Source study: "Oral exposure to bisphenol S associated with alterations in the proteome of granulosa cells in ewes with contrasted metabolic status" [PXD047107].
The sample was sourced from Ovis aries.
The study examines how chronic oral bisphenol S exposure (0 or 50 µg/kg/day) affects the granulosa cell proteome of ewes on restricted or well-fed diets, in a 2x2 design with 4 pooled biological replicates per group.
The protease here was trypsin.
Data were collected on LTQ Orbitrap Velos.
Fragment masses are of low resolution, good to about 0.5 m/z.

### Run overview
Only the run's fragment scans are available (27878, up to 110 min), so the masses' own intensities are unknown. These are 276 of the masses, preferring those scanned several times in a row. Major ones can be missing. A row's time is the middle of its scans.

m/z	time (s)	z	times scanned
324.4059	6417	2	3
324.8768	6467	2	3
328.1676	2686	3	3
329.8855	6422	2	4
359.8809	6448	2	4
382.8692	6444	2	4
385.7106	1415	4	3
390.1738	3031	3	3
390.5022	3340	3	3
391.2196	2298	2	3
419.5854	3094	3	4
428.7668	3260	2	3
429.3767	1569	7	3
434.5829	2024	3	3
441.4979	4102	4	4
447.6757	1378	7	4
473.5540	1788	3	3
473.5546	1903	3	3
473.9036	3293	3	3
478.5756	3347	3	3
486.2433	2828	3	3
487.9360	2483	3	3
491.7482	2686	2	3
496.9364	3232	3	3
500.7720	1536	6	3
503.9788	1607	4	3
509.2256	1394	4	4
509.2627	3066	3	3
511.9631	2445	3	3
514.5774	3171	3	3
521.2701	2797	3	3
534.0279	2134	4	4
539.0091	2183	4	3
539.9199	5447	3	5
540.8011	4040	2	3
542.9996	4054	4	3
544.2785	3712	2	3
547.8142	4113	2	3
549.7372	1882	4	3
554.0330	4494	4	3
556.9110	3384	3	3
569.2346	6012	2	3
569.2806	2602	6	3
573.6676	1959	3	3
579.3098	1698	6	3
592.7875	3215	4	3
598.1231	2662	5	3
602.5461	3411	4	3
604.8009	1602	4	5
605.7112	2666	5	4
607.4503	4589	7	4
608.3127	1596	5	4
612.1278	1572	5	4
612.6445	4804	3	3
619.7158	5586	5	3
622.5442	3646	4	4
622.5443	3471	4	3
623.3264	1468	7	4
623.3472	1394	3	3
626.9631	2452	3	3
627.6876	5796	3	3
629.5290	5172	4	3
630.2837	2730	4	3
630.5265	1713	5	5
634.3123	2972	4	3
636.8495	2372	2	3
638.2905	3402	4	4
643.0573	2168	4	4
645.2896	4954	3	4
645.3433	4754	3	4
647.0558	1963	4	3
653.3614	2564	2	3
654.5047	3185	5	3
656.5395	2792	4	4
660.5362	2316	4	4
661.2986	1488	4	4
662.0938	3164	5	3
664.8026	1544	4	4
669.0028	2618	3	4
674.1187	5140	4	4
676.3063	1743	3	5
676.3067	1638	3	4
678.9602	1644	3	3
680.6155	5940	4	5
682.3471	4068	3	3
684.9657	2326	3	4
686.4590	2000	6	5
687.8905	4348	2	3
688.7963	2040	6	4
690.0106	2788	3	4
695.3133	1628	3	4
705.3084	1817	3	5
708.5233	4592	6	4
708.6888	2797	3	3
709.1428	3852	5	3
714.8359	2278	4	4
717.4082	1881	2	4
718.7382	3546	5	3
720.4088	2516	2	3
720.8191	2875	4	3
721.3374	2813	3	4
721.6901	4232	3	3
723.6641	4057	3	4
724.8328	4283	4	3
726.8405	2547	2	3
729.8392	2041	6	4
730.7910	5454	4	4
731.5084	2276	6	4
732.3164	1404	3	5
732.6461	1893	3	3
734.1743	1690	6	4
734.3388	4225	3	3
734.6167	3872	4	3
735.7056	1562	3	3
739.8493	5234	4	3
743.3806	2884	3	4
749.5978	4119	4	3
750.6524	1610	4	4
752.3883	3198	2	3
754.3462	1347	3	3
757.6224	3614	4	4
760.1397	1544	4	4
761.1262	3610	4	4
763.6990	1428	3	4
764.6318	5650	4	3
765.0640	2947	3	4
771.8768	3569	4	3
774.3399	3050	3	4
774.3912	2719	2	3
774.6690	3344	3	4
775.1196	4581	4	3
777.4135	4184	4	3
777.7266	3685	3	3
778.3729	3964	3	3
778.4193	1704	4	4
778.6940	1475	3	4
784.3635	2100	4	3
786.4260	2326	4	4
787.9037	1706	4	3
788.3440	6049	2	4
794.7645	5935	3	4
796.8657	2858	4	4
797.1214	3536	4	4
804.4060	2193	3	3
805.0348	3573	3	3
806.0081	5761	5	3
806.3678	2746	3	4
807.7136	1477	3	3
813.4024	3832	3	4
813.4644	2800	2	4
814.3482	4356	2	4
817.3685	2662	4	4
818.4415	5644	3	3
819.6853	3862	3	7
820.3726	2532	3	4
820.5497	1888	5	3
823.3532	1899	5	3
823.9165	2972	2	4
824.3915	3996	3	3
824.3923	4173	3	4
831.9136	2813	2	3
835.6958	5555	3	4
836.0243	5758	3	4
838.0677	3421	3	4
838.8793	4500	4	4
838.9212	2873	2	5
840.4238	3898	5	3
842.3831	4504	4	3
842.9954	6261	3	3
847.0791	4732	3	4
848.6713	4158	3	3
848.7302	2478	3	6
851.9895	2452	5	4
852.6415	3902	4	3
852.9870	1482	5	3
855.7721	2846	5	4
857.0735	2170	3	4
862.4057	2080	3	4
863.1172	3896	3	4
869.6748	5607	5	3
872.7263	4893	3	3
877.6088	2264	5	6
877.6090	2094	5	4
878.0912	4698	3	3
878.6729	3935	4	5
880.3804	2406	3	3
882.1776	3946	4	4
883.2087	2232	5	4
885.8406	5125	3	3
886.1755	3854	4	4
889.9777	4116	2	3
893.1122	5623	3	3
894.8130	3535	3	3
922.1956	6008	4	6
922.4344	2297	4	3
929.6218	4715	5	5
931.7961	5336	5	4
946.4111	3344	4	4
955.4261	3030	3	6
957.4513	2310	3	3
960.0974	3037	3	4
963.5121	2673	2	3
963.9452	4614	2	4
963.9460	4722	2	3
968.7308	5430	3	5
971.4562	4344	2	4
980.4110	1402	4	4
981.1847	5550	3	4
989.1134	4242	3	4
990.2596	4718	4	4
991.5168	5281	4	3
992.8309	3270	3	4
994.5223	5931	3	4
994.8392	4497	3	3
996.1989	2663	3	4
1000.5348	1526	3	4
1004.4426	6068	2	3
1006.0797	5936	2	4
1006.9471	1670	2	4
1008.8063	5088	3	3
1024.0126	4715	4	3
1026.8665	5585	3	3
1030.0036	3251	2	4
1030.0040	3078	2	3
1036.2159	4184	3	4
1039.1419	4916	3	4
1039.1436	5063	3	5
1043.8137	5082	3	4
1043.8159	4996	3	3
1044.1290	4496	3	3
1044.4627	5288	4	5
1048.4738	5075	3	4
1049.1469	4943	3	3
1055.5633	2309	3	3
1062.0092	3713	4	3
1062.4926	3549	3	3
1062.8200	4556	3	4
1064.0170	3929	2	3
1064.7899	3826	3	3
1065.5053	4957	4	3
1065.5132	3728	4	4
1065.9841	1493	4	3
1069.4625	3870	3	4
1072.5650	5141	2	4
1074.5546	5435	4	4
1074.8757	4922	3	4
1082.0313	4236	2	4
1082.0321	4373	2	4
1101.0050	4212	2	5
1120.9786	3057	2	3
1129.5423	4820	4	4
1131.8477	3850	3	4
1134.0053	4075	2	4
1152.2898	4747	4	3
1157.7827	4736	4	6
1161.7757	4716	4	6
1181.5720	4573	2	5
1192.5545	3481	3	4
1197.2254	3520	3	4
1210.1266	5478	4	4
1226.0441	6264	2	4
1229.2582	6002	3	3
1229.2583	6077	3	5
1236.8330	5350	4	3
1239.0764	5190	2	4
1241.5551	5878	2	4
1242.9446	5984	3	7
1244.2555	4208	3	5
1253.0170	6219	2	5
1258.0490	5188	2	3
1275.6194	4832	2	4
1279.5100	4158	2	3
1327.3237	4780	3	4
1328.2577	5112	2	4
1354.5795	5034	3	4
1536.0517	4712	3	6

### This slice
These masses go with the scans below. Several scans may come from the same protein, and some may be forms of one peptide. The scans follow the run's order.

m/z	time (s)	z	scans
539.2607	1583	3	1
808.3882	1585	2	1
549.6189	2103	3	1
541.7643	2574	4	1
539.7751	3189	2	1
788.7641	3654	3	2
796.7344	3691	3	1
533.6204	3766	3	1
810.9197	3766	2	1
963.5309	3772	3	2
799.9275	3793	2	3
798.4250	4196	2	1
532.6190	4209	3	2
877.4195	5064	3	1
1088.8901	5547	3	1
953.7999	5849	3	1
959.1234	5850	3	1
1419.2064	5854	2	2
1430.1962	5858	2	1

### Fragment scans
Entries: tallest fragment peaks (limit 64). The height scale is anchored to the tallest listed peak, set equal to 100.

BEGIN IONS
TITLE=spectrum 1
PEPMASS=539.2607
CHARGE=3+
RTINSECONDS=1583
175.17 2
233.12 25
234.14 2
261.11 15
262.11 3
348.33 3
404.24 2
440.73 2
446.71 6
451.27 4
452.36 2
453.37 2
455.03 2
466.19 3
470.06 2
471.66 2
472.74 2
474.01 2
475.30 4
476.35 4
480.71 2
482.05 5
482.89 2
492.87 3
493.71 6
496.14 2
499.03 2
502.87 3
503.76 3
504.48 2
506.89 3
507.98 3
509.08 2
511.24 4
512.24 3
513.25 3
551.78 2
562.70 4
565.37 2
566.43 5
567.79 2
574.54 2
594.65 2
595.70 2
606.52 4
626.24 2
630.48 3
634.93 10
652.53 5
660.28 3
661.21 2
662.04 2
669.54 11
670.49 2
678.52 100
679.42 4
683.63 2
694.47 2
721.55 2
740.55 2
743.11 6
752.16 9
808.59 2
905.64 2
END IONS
Labelled peaks:
451.27 y3
566.43 y4
694.47 y5
606.52 y10^2+
634.93 y11^2+
678.52 y12^2+
752.16 y13^2+
261.11 b2
348.33 b3
669.54 y12-H2O^2+
233.12 a2
Suggested sequence: LFSGSTSKNQDFER (confidence 0.99)
Protein: C4a anaphylatoxin (JEQ12_010475, A0A836CVH6)

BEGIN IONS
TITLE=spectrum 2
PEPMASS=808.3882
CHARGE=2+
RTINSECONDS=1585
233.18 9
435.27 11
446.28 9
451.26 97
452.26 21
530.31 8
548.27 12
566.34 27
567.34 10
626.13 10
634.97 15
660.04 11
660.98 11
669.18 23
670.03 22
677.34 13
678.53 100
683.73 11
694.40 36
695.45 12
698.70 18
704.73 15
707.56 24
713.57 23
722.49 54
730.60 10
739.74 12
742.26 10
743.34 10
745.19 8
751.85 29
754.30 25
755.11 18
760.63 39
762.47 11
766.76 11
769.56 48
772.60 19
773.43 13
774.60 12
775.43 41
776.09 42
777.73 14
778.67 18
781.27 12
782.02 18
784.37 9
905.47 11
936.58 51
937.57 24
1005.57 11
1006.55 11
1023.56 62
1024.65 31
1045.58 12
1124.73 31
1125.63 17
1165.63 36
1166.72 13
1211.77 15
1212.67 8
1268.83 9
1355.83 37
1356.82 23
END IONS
Same neutral mass as scan 1, at another charge and at about the same time. The peaks in common include that scan's y3, y4, y5, y11^2+, y12^2+ and y13^2+.
Labelled peaks:
451.26 y3
566.34 y4
694.40 y5
936.58 y7
1023.56 y8
1124.73 y9
1211.77 y10
634.97 y11^2+
1355.83 y12
678.53 y12^2+
751.85 y13^2+
1165.63 b11
677.34 y5-NH3
1005.57 y8-H2O
1006.55 y8-NH3
905.47 b9-NH3
233.18 a2
452.26 y3 isotope
567.34 y4 isotope
695.45 y5 isotope
937.57 y7 isotope
1024.65 y8 isotope
1125.63 y9 isotope
1166.72 b11 isotope
1212.67 y10 isotope
1356.82 y12 isotope
Suggested sequence: LFSGSTSKNQDFER (confidence 0.99)
Protein: C4a anaphylatoxin (JEQ12_010475, A0A836CVH6)

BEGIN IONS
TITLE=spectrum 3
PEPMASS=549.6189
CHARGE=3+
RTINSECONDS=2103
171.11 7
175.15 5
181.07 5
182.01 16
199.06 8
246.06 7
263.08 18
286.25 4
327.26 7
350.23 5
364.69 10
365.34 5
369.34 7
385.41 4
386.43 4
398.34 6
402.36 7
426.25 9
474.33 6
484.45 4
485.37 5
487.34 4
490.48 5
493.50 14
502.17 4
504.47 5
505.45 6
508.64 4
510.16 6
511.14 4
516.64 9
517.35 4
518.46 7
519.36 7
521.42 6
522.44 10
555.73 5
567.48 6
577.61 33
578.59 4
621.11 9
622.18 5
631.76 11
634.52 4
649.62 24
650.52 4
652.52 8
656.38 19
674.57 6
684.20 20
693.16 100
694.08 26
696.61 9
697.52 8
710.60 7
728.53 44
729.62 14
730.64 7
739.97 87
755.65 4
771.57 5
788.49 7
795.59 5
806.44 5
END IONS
Labelled peaks:
728.53 y7
364.69 y7^2+
493.50 y10^2+
577.61 y12^2+
621.11 y13^2+
649.62 y14^2+
693.16 y15^2+
263.08 b2
350.23 b3
806.44 b9
729.62 y7 isotope
Suggested sequence: DM[+15.9949]SGSPASGIPVKVSAK (confidence 0.99)
Protein: C4a anaphylatoxin (JEQ12_010475, A0A836CVH6)

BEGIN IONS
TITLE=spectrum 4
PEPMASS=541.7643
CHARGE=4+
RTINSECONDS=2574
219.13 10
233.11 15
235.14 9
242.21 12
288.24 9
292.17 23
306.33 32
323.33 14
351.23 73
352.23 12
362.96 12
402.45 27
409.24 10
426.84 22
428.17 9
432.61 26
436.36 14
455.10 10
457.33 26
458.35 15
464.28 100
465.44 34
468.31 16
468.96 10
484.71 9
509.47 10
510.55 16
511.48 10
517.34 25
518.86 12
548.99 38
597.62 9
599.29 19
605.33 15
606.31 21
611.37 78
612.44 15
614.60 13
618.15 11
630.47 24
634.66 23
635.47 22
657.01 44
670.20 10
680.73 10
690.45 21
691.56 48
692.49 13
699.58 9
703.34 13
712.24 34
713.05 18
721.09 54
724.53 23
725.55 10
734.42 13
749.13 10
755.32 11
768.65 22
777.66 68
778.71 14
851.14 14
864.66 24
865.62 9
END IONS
Labelled peaks: no assignments
Suggested sequence: no reliable match

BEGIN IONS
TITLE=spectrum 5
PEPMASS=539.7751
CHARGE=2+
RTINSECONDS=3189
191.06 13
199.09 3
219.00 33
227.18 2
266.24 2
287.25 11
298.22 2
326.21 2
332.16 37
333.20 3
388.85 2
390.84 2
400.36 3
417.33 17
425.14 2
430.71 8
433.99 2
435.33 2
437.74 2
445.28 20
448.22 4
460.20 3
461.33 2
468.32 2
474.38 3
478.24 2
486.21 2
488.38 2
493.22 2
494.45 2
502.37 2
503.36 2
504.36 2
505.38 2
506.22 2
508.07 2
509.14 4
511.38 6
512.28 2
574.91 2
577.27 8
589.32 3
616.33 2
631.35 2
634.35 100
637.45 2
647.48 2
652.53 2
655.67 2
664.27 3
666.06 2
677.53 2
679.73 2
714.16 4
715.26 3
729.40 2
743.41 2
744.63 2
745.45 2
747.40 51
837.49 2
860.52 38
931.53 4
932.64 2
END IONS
Labelled peaks:
333.20 y3
448.22 y4
577.27 y5
634.35 y6
747.40 y7
860.52 y8
430.71 y8^2+
931.53 y9
219.00 b2
332.16 b3
445.28 b4
502.37 b5
631.35 b6
191.06 a2
417.33 a4
474.38 a5
932.64 y9 isotope
Suggested sequence: FALLGEDGEK (confidence 0.99)
Protein: C4a anaphylatoxin (JEQ12_010475, A0A836CVH6)

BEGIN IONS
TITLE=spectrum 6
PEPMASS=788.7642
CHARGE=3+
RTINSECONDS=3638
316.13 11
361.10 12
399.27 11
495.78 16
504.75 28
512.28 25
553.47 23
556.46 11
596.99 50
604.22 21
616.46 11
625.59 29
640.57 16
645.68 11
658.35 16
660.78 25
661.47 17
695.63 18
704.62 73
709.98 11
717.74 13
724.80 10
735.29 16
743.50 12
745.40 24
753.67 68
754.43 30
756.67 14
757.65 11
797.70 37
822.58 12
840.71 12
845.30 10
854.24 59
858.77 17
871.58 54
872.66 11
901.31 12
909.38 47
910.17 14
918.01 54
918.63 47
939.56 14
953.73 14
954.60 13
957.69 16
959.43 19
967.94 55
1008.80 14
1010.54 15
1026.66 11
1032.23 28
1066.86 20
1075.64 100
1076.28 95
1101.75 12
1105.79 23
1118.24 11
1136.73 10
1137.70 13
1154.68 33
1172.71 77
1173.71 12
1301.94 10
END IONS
Labelled peaks:
871.58 y9
1008.80 y10
1105.79 y11
553.47 y11^2+
596.99 y12^2+
625.59 y13^2+
660.78 y14^2+
704.62 y15^2+
797.70 y17^2+
854.24 y18^2+
918.01 y19^2+
967.94 y20^2+
645.68 y20^3+
1032.23 y21^2+
1075.64 y22^2+
717.74 y22^3+
658.35 b6
957.69 b9
1172.71 b12
512.28 b5-H2O
939.56 b9-H2O
1026.66 b10-H2O
822.58 b17-H2O^2+
743.50 a7
872.66 y9 isotope
1173.71 b12 isotope
Suggested sequence: TISEVQLSVSAGSPHPAVGSLTVK (confidence 0.99)
Protein: C4a anaphylatoxin (JEQ12_010475, A0A836CVH6)

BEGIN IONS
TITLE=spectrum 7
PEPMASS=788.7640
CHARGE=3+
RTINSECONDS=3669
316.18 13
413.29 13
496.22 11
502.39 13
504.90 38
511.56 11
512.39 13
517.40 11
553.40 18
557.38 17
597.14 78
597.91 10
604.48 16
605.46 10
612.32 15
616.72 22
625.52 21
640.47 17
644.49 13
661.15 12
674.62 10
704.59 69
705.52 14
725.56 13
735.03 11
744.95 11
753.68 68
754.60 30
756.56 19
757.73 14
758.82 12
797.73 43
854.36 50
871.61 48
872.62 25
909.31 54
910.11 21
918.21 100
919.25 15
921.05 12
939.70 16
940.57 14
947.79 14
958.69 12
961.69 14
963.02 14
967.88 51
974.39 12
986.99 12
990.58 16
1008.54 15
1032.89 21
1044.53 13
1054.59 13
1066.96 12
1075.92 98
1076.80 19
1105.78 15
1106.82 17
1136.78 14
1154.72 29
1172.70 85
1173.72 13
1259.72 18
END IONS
Same precursor as scan 6. Shared peaks include that scan's y13^2+, y14^2+, y15^2+, y17^2+, y18^2+, y19^2+, y20^2+ and y22^2+.
Labelled peaks:
604.48 y6
871.61 y9
1008.54 y10
504.90 y10^2+
1105.78 y11
553.40 y11^2+
597.14 y12^2+
625.52 y13^2+
661.15 y14^2+
704.59 y15^2+
797.73 y17^2+
854.36 y18^2+
918.21 y19^2+
967.88 y20^2+
1075.92 y22^2+
1044.53 b10
1172.70 b12
1259.72 b13
756.56 y8-H2O
990.58 y10-H2O
413.29 b4-H2O
512.39 b5-H2O
640.47 b6-H2O
1154.72 b12-H2O
909.31 b19^2+ or y19-H2O^2+
872.62 y9 isotope
1173.72 b12 isotope
Suggested sequence: TISEVQLSVSAGSPHPAVGSLTVK (confidence 0.99)
Protein: C4a anaphylatoxin (JEQ12_010475, A0A836CVH6)

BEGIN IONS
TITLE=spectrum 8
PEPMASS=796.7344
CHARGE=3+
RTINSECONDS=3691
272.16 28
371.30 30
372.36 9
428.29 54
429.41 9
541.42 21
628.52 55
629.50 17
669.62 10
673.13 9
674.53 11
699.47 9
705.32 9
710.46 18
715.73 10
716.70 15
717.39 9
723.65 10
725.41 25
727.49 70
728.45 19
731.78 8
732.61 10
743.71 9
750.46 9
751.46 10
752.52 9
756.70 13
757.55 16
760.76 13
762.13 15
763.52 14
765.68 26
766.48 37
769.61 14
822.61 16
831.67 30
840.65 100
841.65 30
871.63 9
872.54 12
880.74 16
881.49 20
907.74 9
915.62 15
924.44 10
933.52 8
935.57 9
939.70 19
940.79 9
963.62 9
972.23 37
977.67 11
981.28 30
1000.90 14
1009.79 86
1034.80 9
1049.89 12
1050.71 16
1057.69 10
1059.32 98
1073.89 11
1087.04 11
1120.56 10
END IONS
Labelled peaks:
272.16 y2
371.30 y3
428.29 y4
541.42 y5
628.52 y6
727.49 y7
840.65 y8
939.70 y9
1073.89 y20^2+
1120.56 b9
725.41 b13^2+
831.67 b15^2+
924.44 b17^2+
981.28 b18^2+
1009.79 b19^2+
1059.32 b20^2+
915.62 b17-H2O^2+
972.23 b18-H2O^2+
822.61 y8-H2O or b15-H2O^2+
1050.71 y10-NH3 or b20-NH3^2+
372.36 y3 isotope
429.41 y4 isotope
629.50 y6 isotope
728.45 y7 isotope
841.65 y8 isotope
940.79 y9 isotope
Suggested sequence: NQDFERNTDGSGQVIVSLGVPR (confidence 0.90)
Protein: C4a anaphylatoxin (JEQ12_010475, A0A836CVH6)

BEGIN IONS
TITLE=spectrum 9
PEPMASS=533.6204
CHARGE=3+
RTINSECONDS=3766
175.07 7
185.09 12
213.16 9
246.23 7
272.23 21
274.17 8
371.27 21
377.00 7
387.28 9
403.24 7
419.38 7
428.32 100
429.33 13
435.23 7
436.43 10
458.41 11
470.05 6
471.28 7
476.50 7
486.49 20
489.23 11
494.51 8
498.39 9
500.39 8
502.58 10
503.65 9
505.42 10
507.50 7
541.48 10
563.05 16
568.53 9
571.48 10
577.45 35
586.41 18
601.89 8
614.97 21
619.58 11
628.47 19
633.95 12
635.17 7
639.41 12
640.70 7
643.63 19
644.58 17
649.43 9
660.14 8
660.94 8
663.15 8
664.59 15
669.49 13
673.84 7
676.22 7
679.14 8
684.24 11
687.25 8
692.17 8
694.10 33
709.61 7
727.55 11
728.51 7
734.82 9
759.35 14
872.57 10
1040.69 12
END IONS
Against scan 8, the neutral mass is about 789.34 Da lighter. Recurring here: that scan's y2, y3, y4, y5, y6 and y7. Shifted by that mass, divided by the ion's charge: scan 8's b18^2+ to 586.41 (b12^2+ here), b19^2+ to 614.97 (b13^2+ here), b20^2+ to 664.59 (b14^2+ here).
Labelled peaks:
175.07 y1
272.23 y2
371.27 y3
428.32 y4
541.48 y5
628.47 y6
727.55 y7
563.05 y11^2+
759.35 b8
872.57 b9
486.49 b10^2+
586.41 b12^2+
614.97 b13^2+
664.59 b14^2+
709.61 y7-H2O
577.45 b12-H2O^2+
429.33 y4 isotope
728.51 y7 isotope
Suggested sequence: NTDGSGQVIVSLGVPR (confidence 0.99)
Protein: C4a anaphylatoxin (JEQ12_010475, A0A836CVH6)

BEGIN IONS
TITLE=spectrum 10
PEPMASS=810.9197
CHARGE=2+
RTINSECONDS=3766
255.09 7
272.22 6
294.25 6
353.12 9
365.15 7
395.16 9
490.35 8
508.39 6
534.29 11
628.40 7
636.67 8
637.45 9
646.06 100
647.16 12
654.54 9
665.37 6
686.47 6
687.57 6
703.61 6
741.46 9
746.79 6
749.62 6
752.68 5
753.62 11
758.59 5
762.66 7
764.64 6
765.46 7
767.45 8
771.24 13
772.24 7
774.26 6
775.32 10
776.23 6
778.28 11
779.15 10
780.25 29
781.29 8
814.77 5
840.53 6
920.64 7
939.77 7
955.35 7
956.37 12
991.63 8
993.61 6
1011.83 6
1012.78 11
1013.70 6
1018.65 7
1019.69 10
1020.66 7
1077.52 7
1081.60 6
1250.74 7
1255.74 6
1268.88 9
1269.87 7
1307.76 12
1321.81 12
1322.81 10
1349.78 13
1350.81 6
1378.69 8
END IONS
Compared with scan 8, this peptide measures about 767.36 Da lighter. Shared peaks include that scan's y2, y6, y8 and y9. Moved by the same mass: that scan's b9 to 353.12 (b3 here).
Labelled peaks:
272.22 y2
628.40 y6
840.53 y8
939.77 y9
534.29 y10^2+
1268.88 y13
703.61 y14^2+
353.12 b3
993.61 b10
1349.78 b14
665.37 b7-NH3
1321.81 a14
1269.87 y13 isotope
1350.81 b14 isotope
Suggested sequence: NTDGSGQVIVSLGVPR and a sodium ion in place of a proton (+21.982 Da), position not fixed by the fragments (confidence 0.90)
Protein: C4a anaphylatoxin (JEQ12_010475, A0A836CVH6)

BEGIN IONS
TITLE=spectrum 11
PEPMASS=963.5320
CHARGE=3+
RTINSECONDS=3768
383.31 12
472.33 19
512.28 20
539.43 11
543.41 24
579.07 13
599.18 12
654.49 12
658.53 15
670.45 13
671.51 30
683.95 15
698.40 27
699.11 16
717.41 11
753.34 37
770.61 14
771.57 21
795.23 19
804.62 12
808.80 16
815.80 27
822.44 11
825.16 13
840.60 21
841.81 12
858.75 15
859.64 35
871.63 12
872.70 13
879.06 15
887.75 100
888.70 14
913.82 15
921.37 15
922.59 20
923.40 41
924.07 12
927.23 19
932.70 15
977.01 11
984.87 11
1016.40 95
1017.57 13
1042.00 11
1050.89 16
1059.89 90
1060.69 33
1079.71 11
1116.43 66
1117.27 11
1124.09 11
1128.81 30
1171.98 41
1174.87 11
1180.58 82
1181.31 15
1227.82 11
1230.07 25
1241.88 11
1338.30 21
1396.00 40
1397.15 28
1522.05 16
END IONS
Against scan 6, the neutral mass is about 524.30 Da heavier. Shared peaks include that scan's b6. Shifted by that mass, divided by the ion's charge: that scan's y9 to 1396.00 (y14 here), y11^2+ to 815.80 (y16^2+ here), y13^2+ to 887.75 (y18^2+ here), y14^2+ to 923.40 (y19^2+ here), y17^2+ to 1059.89 (y22^2+ here).
Labelled peaks:
472.33 y4
543.41 y5
671.51 y6
770.61 y7
871.63 y8
984.87 y9
1128.81 y11
1227.82 y12
1396.00 y14
698.40 y14^2+
815.80 y16^2+
887.75 y18^2+
923.40 y19^2+
1016.40 y21^2+
1059.89 y22^2+
1116.43 y23^2+
1180.58 y24^2+
1230.07 y25^2+
658.53 b6
771.57 b7
654.49 y6-NH3
840.60 b8-H2O
1397.15 y14 isotope
Suggested sequence: TISEVQLSVSAGSPHPAVGSLTVKAPLSR (confidence 0.99)
Protein: C4a anaphylatoxin (JEQ12_010475, A0A836CVH6)

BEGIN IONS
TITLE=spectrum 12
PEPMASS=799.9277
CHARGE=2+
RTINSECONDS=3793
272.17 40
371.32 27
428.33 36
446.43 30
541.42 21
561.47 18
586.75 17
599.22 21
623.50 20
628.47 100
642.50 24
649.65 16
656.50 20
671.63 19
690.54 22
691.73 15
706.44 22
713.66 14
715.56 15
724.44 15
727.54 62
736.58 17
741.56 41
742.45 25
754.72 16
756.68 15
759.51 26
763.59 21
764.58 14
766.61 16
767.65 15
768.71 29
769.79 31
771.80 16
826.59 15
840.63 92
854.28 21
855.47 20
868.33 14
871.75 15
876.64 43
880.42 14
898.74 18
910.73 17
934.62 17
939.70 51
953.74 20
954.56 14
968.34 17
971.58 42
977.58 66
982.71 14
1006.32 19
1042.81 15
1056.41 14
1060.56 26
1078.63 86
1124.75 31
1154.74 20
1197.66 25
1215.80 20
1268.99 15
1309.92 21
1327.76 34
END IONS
The same neutral mass as scan 9, in a different charge state and at about the same time. Shared peaks include scan 9's b8, y2, y3, y4, y5, y6 and y7.
Labelled peaks:
272.17 y2
371.32 y3
428.33 y4
541.42 y5
628.47 y6
727.54 y7
840.63 y8
939.70 y9
1124.75 y11
759.51 b8
971.58 b10
1327.76 b14
1154.74 b12-NH3
Suggested sequence: NTDGSGQVIVSLGVPR (confidence 0.99)
Protein: C4a anaphylatoxin (JEQ12_010475, A0A836CVH6)

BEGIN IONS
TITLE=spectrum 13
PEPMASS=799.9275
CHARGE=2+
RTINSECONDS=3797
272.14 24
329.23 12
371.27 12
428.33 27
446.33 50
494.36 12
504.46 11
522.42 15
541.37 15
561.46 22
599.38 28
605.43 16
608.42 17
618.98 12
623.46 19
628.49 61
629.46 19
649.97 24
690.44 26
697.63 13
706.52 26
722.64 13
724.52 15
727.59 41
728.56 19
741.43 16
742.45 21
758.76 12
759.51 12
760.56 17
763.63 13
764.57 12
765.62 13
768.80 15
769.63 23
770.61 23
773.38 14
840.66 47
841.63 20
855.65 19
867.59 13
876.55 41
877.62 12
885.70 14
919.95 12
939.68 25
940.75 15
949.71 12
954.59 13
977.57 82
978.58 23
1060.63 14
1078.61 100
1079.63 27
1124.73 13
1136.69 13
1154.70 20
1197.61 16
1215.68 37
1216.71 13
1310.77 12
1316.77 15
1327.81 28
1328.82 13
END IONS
The same precursor as scan 12 and at about the same time. The peaks in common include scan 12's y2, y4, y5, y6, y7, y8, y9 and y11.
Labelled peaks:
272.14 y2
428.33 y4
541.37 y5
628.49 y6
727.59 y7
840.66 y8
939.68 y9
1124.73 y11
759.51 b8
1327.81 b14
741.43 b8-H2O
954.59 b10-NH3
1154.70 b12-NH3
1310.77 b14-NH3
371.27 y3 or b4-NH3
629.46 y6 isotope
728.56 y7 isotope
841.63 y8 isotope
940.75 y9 isotope
1328.82 b14 isotope
Suggested sequence: NTDGSGQVIVSLGVPR (confidence 0.99)
Protein: C4a anaphylatoxin (JEQ12_010475, A0A836CVH6)

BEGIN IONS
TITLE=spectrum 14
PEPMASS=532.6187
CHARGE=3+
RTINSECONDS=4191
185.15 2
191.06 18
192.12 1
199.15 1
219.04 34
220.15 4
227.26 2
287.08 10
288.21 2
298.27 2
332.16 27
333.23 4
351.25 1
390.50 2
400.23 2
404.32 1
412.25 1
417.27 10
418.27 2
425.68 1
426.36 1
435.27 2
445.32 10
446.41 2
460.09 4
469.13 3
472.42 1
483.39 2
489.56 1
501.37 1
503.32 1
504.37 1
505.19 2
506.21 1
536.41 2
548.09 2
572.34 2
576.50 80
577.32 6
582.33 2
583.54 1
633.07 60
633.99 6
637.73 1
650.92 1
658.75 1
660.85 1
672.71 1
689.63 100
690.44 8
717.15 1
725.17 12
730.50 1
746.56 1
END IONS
Against scan 5, the neutral mass is about 517.30 Da heavier. Shared peaks include that scan's b2, b3 and b4. Shifted by that mass, divided by the ion's charge: scan 5's y8^2+ to 689.63 (y12^2+ here).
Labelled peaks:
576.50 y10^2+
633.07 y11^2+
689.63 y12^2+
460.09 y12^3+
725.17 y13^2+
219.04 b2
332.16 b3
445.32 b4
191.06 a2
446.41 b4 isotope
Suggested sequence: FALLGEDGEKTFLR (confidence 0.99)
Protein: C4a anaphylatoxin (JEQ12_010475, A0A836CVH6)

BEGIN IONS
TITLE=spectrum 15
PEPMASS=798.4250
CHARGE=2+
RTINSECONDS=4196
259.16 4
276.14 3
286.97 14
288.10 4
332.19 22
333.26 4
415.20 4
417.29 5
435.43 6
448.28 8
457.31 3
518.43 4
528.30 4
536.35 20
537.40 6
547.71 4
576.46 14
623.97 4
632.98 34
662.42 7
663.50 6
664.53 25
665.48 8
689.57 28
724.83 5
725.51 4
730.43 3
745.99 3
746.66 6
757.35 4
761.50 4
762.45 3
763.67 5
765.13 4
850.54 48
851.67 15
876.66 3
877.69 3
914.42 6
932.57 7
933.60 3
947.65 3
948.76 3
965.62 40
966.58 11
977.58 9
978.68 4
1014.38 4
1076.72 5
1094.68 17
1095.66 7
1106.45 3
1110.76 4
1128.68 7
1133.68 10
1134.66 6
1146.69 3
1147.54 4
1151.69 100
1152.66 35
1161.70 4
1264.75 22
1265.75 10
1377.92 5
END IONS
Same neutral mass as scan 14, at another charge and at about the same time. Shared peaks include scan 14's b3, y10^2+, y11^2+ and y12^2+.
Labelled peaks:
435.43 y3
536.35 y4
664.53 y5
850.54 y7
965.62 y8
1094.68 y9
1151.69 y10
576.46 y10^2+
1264.75 y11
632.98 y11^2+
1377.92 y12
689.57 y12^2+
332.19 b3
932.57 b9
1161.70 b11
518.43 y4-H2O
947.65 y8-H2O
1076.72 y9-H2O
1133.68 y10-H2O or a11
537.40 y4 isotope
665.48 y5 isotope
851.67 y7 isotope
933.60 b9 isotope
966.58 y8 isotope
1095.66 y9 isotope
1152.66 y10 isotope
1265.75 y11 isotope
Suggested sequence: FALLGEDGEKTFLR (confidence 0.99)
Protein: C4a anaphylatoxin (JEQ12_010475, A0A836CVH6)

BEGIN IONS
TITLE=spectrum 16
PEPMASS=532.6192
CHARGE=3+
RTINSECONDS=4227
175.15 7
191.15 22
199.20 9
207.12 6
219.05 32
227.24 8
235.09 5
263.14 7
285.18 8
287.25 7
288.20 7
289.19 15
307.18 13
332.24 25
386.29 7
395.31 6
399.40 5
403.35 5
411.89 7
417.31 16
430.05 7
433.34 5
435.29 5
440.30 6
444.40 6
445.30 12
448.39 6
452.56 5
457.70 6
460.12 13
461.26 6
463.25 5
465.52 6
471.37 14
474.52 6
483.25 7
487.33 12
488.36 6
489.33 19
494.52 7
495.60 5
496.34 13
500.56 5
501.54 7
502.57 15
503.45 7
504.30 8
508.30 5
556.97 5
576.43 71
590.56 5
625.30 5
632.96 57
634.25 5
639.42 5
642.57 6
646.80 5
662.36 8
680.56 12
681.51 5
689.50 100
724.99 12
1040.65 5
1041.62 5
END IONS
The same neutral mass as scan 15, in a different charge state. Shared peaks include that scan's b3, y3, y10^2+, y11^2+ and y12^2+.
Labelled peaks:
175.15 y1
435.29 y3
483.25 y8^2+
576.43 y10^2+
632.96 y11^2+
689.50 y12^2+
460.12 y12^3+
724.99 y13^2+
219.05 b2
332.24 b3
445.30 b4
502.57 b5
680.56 y12-H2O^2+
191.15 a2
503.45 b5 isotope
Suggested sequence: FALLGEDGEKTFLR (confidence 0.99)
Protein: C4a anaphylatoxin (JEQ12_010475, A0A836CVH6)

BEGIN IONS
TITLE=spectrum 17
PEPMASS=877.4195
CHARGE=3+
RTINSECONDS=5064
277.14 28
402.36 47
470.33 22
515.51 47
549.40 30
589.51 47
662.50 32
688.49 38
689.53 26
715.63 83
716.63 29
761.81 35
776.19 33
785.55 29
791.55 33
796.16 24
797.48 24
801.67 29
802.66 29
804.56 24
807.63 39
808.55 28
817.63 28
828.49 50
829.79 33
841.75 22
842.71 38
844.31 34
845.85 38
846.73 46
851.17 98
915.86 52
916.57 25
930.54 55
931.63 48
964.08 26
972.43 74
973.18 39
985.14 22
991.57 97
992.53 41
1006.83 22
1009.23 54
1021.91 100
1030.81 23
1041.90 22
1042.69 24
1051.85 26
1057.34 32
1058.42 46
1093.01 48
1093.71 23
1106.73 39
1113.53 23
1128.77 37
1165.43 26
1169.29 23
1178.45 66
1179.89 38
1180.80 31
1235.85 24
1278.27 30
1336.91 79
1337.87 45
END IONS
Labelled peaks:
549.40 y4
662.50 y5
791.55 y6
991.57 y8
807.63 y14^2+
851.17 y15^2+
915.86 y16^2+
1021.91 y18^2+
1057.34 y19^2+
277.14 b2
589.51 b6
688.49 b7
801.67 b8
930.54 b9
985.14 b19^2+
1041.90 b20^2+
992.53 y8 isotope
Suggested sequence: LYVAAAVIESPGGEMEEAELTSWR, carrying a sodium ion in place of a proton (+21.982 Da) at an undetermined site (confidence 0.40)
Protein: C4a anaphylatoxin (JEQ12_010475, A0A836CVH6), if the peptide is right

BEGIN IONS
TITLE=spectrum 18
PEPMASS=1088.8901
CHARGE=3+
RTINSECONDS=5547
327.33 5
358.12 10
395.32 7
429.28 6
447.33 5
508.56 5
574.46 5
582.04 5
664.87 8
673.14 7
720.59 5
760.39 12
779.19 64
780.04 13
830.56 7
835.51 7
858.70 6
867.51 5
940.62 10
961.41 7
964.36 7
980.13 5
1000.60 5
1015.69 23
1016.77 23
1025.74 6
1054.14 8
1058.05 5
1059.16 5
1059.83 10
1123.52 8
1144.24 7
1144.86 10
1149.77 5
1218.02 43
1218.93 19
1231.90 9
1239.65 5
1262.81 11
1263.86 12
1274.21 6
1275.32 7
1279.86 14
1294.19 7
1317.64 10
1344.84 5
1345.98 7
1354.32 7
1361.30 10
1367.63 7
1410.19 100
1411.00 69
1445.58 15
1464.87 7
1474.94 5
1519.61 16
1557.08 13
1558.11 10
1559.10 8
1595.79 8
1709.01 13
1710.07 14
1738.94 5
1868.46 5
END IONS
Labelled peaks:
574.46 y5
760.39 y6
1015.69 y9
508.56 y9^2+
1144.86 y10
1231.90 y11
1344.84 y12
673.14 y12^2+
1557.08 y14
779.19 y14^2+
835.51 y15^2+
1144.24 y20^2+
1218.02 y21^2+
1274.21 y22^2+
1361.30 y24^2+
1410.19 y25^2+
940.62 y25^3+
1445.58 y26^2+
447.33 b4
1595.79 b14
1709.01 b15
961.41 b17^2+
1464.87 b13-H2O
1317.64 b12-H2O or y23^2+
1558.11 y14 isotope
1710.07 b15 isotope
Suggested sequence: EVFAPSSIFQDNFLIPDISEPGTWKISAR (confidence 0.99)
Protein: C4a anaphylatoxin (JEQ12_010475, A0A836CVH6)

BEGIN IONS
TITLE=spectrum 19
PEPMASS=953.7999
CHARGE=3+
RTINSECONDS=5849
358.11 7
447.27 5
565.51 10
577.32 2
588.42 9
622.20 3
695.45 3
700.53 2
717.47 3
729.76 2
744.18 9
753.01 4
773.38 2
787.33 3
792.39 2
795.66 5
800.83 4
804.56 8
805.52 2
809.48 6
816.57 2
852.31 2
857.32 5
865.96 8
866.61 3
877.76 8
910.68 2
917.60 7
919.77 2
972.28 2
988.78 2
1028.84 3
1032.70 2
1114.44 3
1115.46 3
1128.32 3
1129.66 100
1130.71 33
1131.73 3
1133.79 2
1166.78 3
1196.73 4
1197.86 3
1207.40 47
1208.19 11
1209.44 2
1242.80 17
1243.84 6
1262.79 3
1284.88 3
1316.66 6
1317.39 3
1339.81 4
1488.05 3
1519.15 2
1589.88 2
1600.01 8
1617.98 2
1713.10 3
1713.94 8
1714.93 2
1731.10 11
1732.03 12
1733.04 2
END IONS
Labelled peaks: no assignments
Suggested sequence: unassigned

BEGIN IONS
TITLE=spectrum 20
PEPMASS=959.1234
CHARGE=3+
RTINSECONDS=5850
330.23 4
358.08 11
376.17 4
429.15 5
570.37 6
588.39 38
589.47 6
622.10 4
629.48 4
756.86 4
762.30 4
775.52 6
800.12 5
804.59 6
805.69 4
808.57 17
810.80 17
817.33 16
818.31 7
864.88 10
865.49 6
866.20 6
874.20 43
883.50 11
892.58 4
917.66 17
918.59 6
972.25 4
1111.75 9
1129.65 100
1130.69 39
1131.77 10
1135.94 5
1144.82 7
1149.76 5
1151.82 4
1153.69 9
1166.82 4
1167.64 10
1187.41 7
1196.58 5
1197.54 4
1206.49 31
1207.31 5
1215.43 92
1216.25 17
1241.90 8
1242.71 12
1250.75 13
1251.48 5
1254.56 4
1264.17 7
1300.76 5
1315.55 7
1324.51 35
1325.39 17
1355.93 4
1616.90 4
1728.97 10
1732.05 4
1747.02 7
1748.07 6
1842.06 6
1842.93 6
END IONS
Labelled peaks: no assignments
Suggested sequence: not identified

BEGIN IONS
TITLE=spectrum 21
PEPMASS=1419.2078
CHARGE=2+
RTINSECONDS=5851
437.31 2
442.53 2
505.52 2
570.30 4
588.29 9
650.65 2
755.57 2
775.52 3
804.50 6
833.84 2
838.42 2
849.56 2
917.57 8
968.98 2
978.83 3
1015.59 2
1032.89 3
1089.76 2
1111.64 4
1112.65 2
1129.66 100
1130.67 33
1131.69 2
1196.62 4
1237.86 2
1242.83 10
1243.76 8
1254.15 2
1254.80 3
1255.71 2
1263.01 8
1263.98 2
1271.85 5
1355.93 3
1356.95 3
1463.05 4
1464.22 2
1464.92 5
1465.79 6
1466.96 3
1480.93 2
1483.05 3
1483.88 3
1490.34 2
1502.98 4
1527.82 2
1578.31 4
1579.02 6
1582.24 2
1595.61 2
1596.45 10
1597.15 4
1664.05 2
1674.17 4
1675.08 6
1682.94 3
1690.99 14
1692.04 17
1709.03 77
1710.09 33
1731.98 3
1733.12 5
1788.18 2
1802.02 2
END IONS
Compared with scan 18, the neutral mass is about 427.25 Da lighter. Shared peaks include scan 18's b15. Shifted by that mass: scan 18's y9 to 588.29 (y5 here), y11 to 804.50 (y7 here), y12 to 917.57 (y8 here), y14 to 1129.66 (y10 here).
Labelled peaks:
588.29 y5
804.50 y7
917.57 y8
1129.66 y10
1242.83 y11
1355.93 y12
1502.98 y13
1731.98 y15
978.83 b9
1709.03 b15
570.30 y5-H2O
1015.59 y9-NH3
1111.64 y10-H2O
1089.76 b10-NH3
1464.92 b13-H2O
1465.79 b13-NH3
1579.02 b14-NH3
1690.99 b15-H2O
1692.04 b15-NH3
1130.67 y10 isotope
1243.76 y11 isotope
1356.95 y12 isotope
1466.96 b13-NH3 isotope
1710.09 b15 isotope
Suggested sequence: EVFAPSSIFQDNFLIPDISEPGTWK (confidence 0.90)
Protein: C4a anaphylatoxin (JEQ12_010475, A0A836CVH6)

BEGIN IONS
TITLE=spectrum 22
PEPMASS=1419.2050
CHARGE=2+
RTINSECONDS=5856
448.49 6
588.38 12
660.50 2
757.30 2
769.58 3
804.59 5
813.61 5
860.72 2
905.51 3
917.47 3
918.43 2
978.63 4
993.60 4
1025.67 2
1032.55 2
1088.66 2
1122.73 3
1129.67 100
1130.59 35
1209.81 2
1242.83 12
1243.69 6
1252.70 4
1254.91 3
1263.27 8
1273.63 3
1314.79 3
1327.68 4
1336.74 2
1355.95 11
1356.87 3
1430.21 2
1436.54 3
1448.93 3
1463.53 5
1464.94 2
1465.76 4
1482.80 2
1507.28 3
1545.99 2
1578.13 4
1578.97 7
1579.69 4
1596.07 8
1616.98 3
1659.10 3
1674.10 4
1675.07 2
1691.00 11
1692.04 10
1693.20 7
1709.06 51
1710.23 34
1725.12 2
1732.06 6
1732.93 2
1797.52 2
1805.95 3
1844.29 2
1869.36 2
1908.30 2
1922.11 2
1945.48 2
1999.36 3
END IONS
The same precursor as scan 21 and at about the same time. The peaks in common include that scan's b9, b15, y5, y7, y10, y11, y12 and y15.
Labelled peaks:
588.38 y5
804.59 y7
1129.67 y10
1242.83 y11
1355.95 y12
1616.98 y14
1732.06 y15
978.63 b9
1482.80 b13
1596.07 b14
1709.06 b15
1805.95 b16
813.61 b8-H2O
1088.66 b10-H2O
1464.94 b13-H2O
1465.76 b13-NH3
1578.97 b14-NH3
1691.00 b15-H2O
1130.59 y10 isotope
1243.69 y11 isotope
1356.87 y12 isotope
1710.23 b15 isotope
1732.93 y15 isotope
Suggested sequence: EVFAPSSIFQDNFLIPDISEPGTWK (confidence 0.90)
Protein: C4a anaphylatoxin (JEQ12_010475, A0A836CVH6)

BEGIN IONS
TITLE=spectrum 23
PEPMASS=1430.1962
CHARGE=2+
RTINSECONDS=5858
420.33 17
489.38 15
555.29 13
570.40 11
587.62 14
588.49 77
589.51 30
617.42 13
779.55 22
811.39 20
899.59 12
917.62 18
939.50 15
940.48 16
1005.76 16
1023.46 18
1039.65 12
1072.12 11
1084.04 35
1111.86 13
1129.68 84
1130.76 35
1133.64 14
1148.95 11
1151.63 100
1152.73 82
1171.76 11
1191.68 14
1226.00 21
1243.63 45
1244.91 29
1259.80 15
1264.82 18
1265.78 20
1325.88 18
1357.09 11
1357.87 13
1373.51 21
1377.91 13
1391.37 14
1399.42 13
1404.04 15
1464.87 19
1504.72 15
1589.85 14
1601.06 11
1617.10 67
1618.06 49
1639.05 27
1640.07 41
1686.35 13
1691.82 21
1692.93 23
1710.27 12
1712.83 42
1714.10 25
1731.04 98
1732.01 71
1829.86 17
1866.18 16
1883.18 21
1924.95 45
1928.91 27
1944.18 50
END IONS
Labelled peaks:
588.49 y5
917.62 y8
1129.68 y10
1617.10 y14
1732.01 y15
1243.63 b11
1357.87 b12
1504.72 b13
1731.04 b15
570.40 y5-H2O
899.59 y8-H2O
589.51 y5 isotope
1130.76 y10 isotope
1618.06 y14 isotope
Suggested sequence: EVFAPSSIFQDNFLIPDISEPGTWK with a sodium ion in place of a proton (+21.982 Da) (unlocalised) (confidence 0.40)
Protein: C4a anaphylatoxin (JEQ12_010475, A0A836CVH6), if the peptide is right

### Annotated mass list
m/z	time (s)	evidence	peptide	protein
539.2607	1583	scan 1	LFSGSTSKNQDFER	C4a anaphylatoxin (A0A836CVH6)
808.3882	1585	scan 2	LFSGSTSKNQDFER	C4a anaphylatoxin (A0A836CVH6)
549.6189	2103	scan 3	DM[+15.9949]SGSPASGIPVKVSAK	C4a anaphylatoxin (A0A836CVH6)
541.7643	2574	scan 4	unlabelled	-
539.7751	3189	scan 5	FALLGEDGEK	C4a anaphylatoxin (A0A836CVH6)
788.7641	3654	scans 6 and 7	TISEVQLSVSAGSPHPAVGSLTVK	C4a anaphylatoxin (A0A836CVH6)
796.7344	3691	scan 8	NQDFERNTDGSGQVIVSLGVPR	C4a anaphylatoxin (A0A836CVH6)
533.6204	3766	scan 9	NTDGSGQVIVSLGVPR	C4a anaphylatoxin (A0A836CVH6)
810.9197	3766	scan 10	NTDGSGQVIVSLGVPR with a sodium ion in place of a proton (+21.982 Da) (unlocalised)	C4a anaphylatoxin (A0A836CVH6)
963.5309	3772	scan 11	TISEVQLSVSAGSPHPAVGSLTVKAPLSR	C4a anaphylatoxin (A0A836CVH6)
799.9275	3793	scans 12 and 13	NTDGSGQVIVSLGVPR	C4a anaphylatoxin (A0A836CVH6)
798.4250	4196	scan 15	FALLGEDGEKTFLR	C4a anaphylatoxin (A0A836CVH6)
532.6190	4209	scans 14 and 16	FALLGEDGEKTFLR	C4a anaphylatoxin (A0A836CVH6)
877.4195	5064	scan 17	LYVAAAVIESPGGEMEEAELTSWR and a sodium ion in place of a proton (+21.982 Da), position not fixed by the fragments (only a guess)	C4a anaphylatoxin (A0A836CVH6), if the peptide is right
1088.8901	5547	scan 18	EVFAPSSIFQDNFLIPDISEPGTWKISAR	C4a anaphylatoxin (A0A836CVH6)
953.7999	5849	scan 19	unlabelled	-
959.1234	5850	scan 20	unlabelled	-
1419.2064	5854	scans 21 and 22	EVFAPSSIFQDNFLIPDISEPGTWK	C4a anaphylatoxin (A0A836CVH6)
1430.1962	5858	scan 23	EVFAPSSIFQDNFLIPDISEPGTWK with a sodium ion in place of a proton (+21.982 Da); the site is not settled (only a guess)	C4a anaphylatoxin (A0A836CVH6), if the peptide is right

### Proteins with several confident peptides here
- Scans 1, 2, 3, 5, 6, 7, 8, 9, 10, 11, 12, 13, 14, 15, 16, 18, 21 and 22: 10 peptides of C4a anaphylatoxin (JEQ12_010475, A0A836CVH6). These scans cover residues 190-218, 284-297 and 392-467 of its 1742 residues. Scans 17 and 23 may belong here too.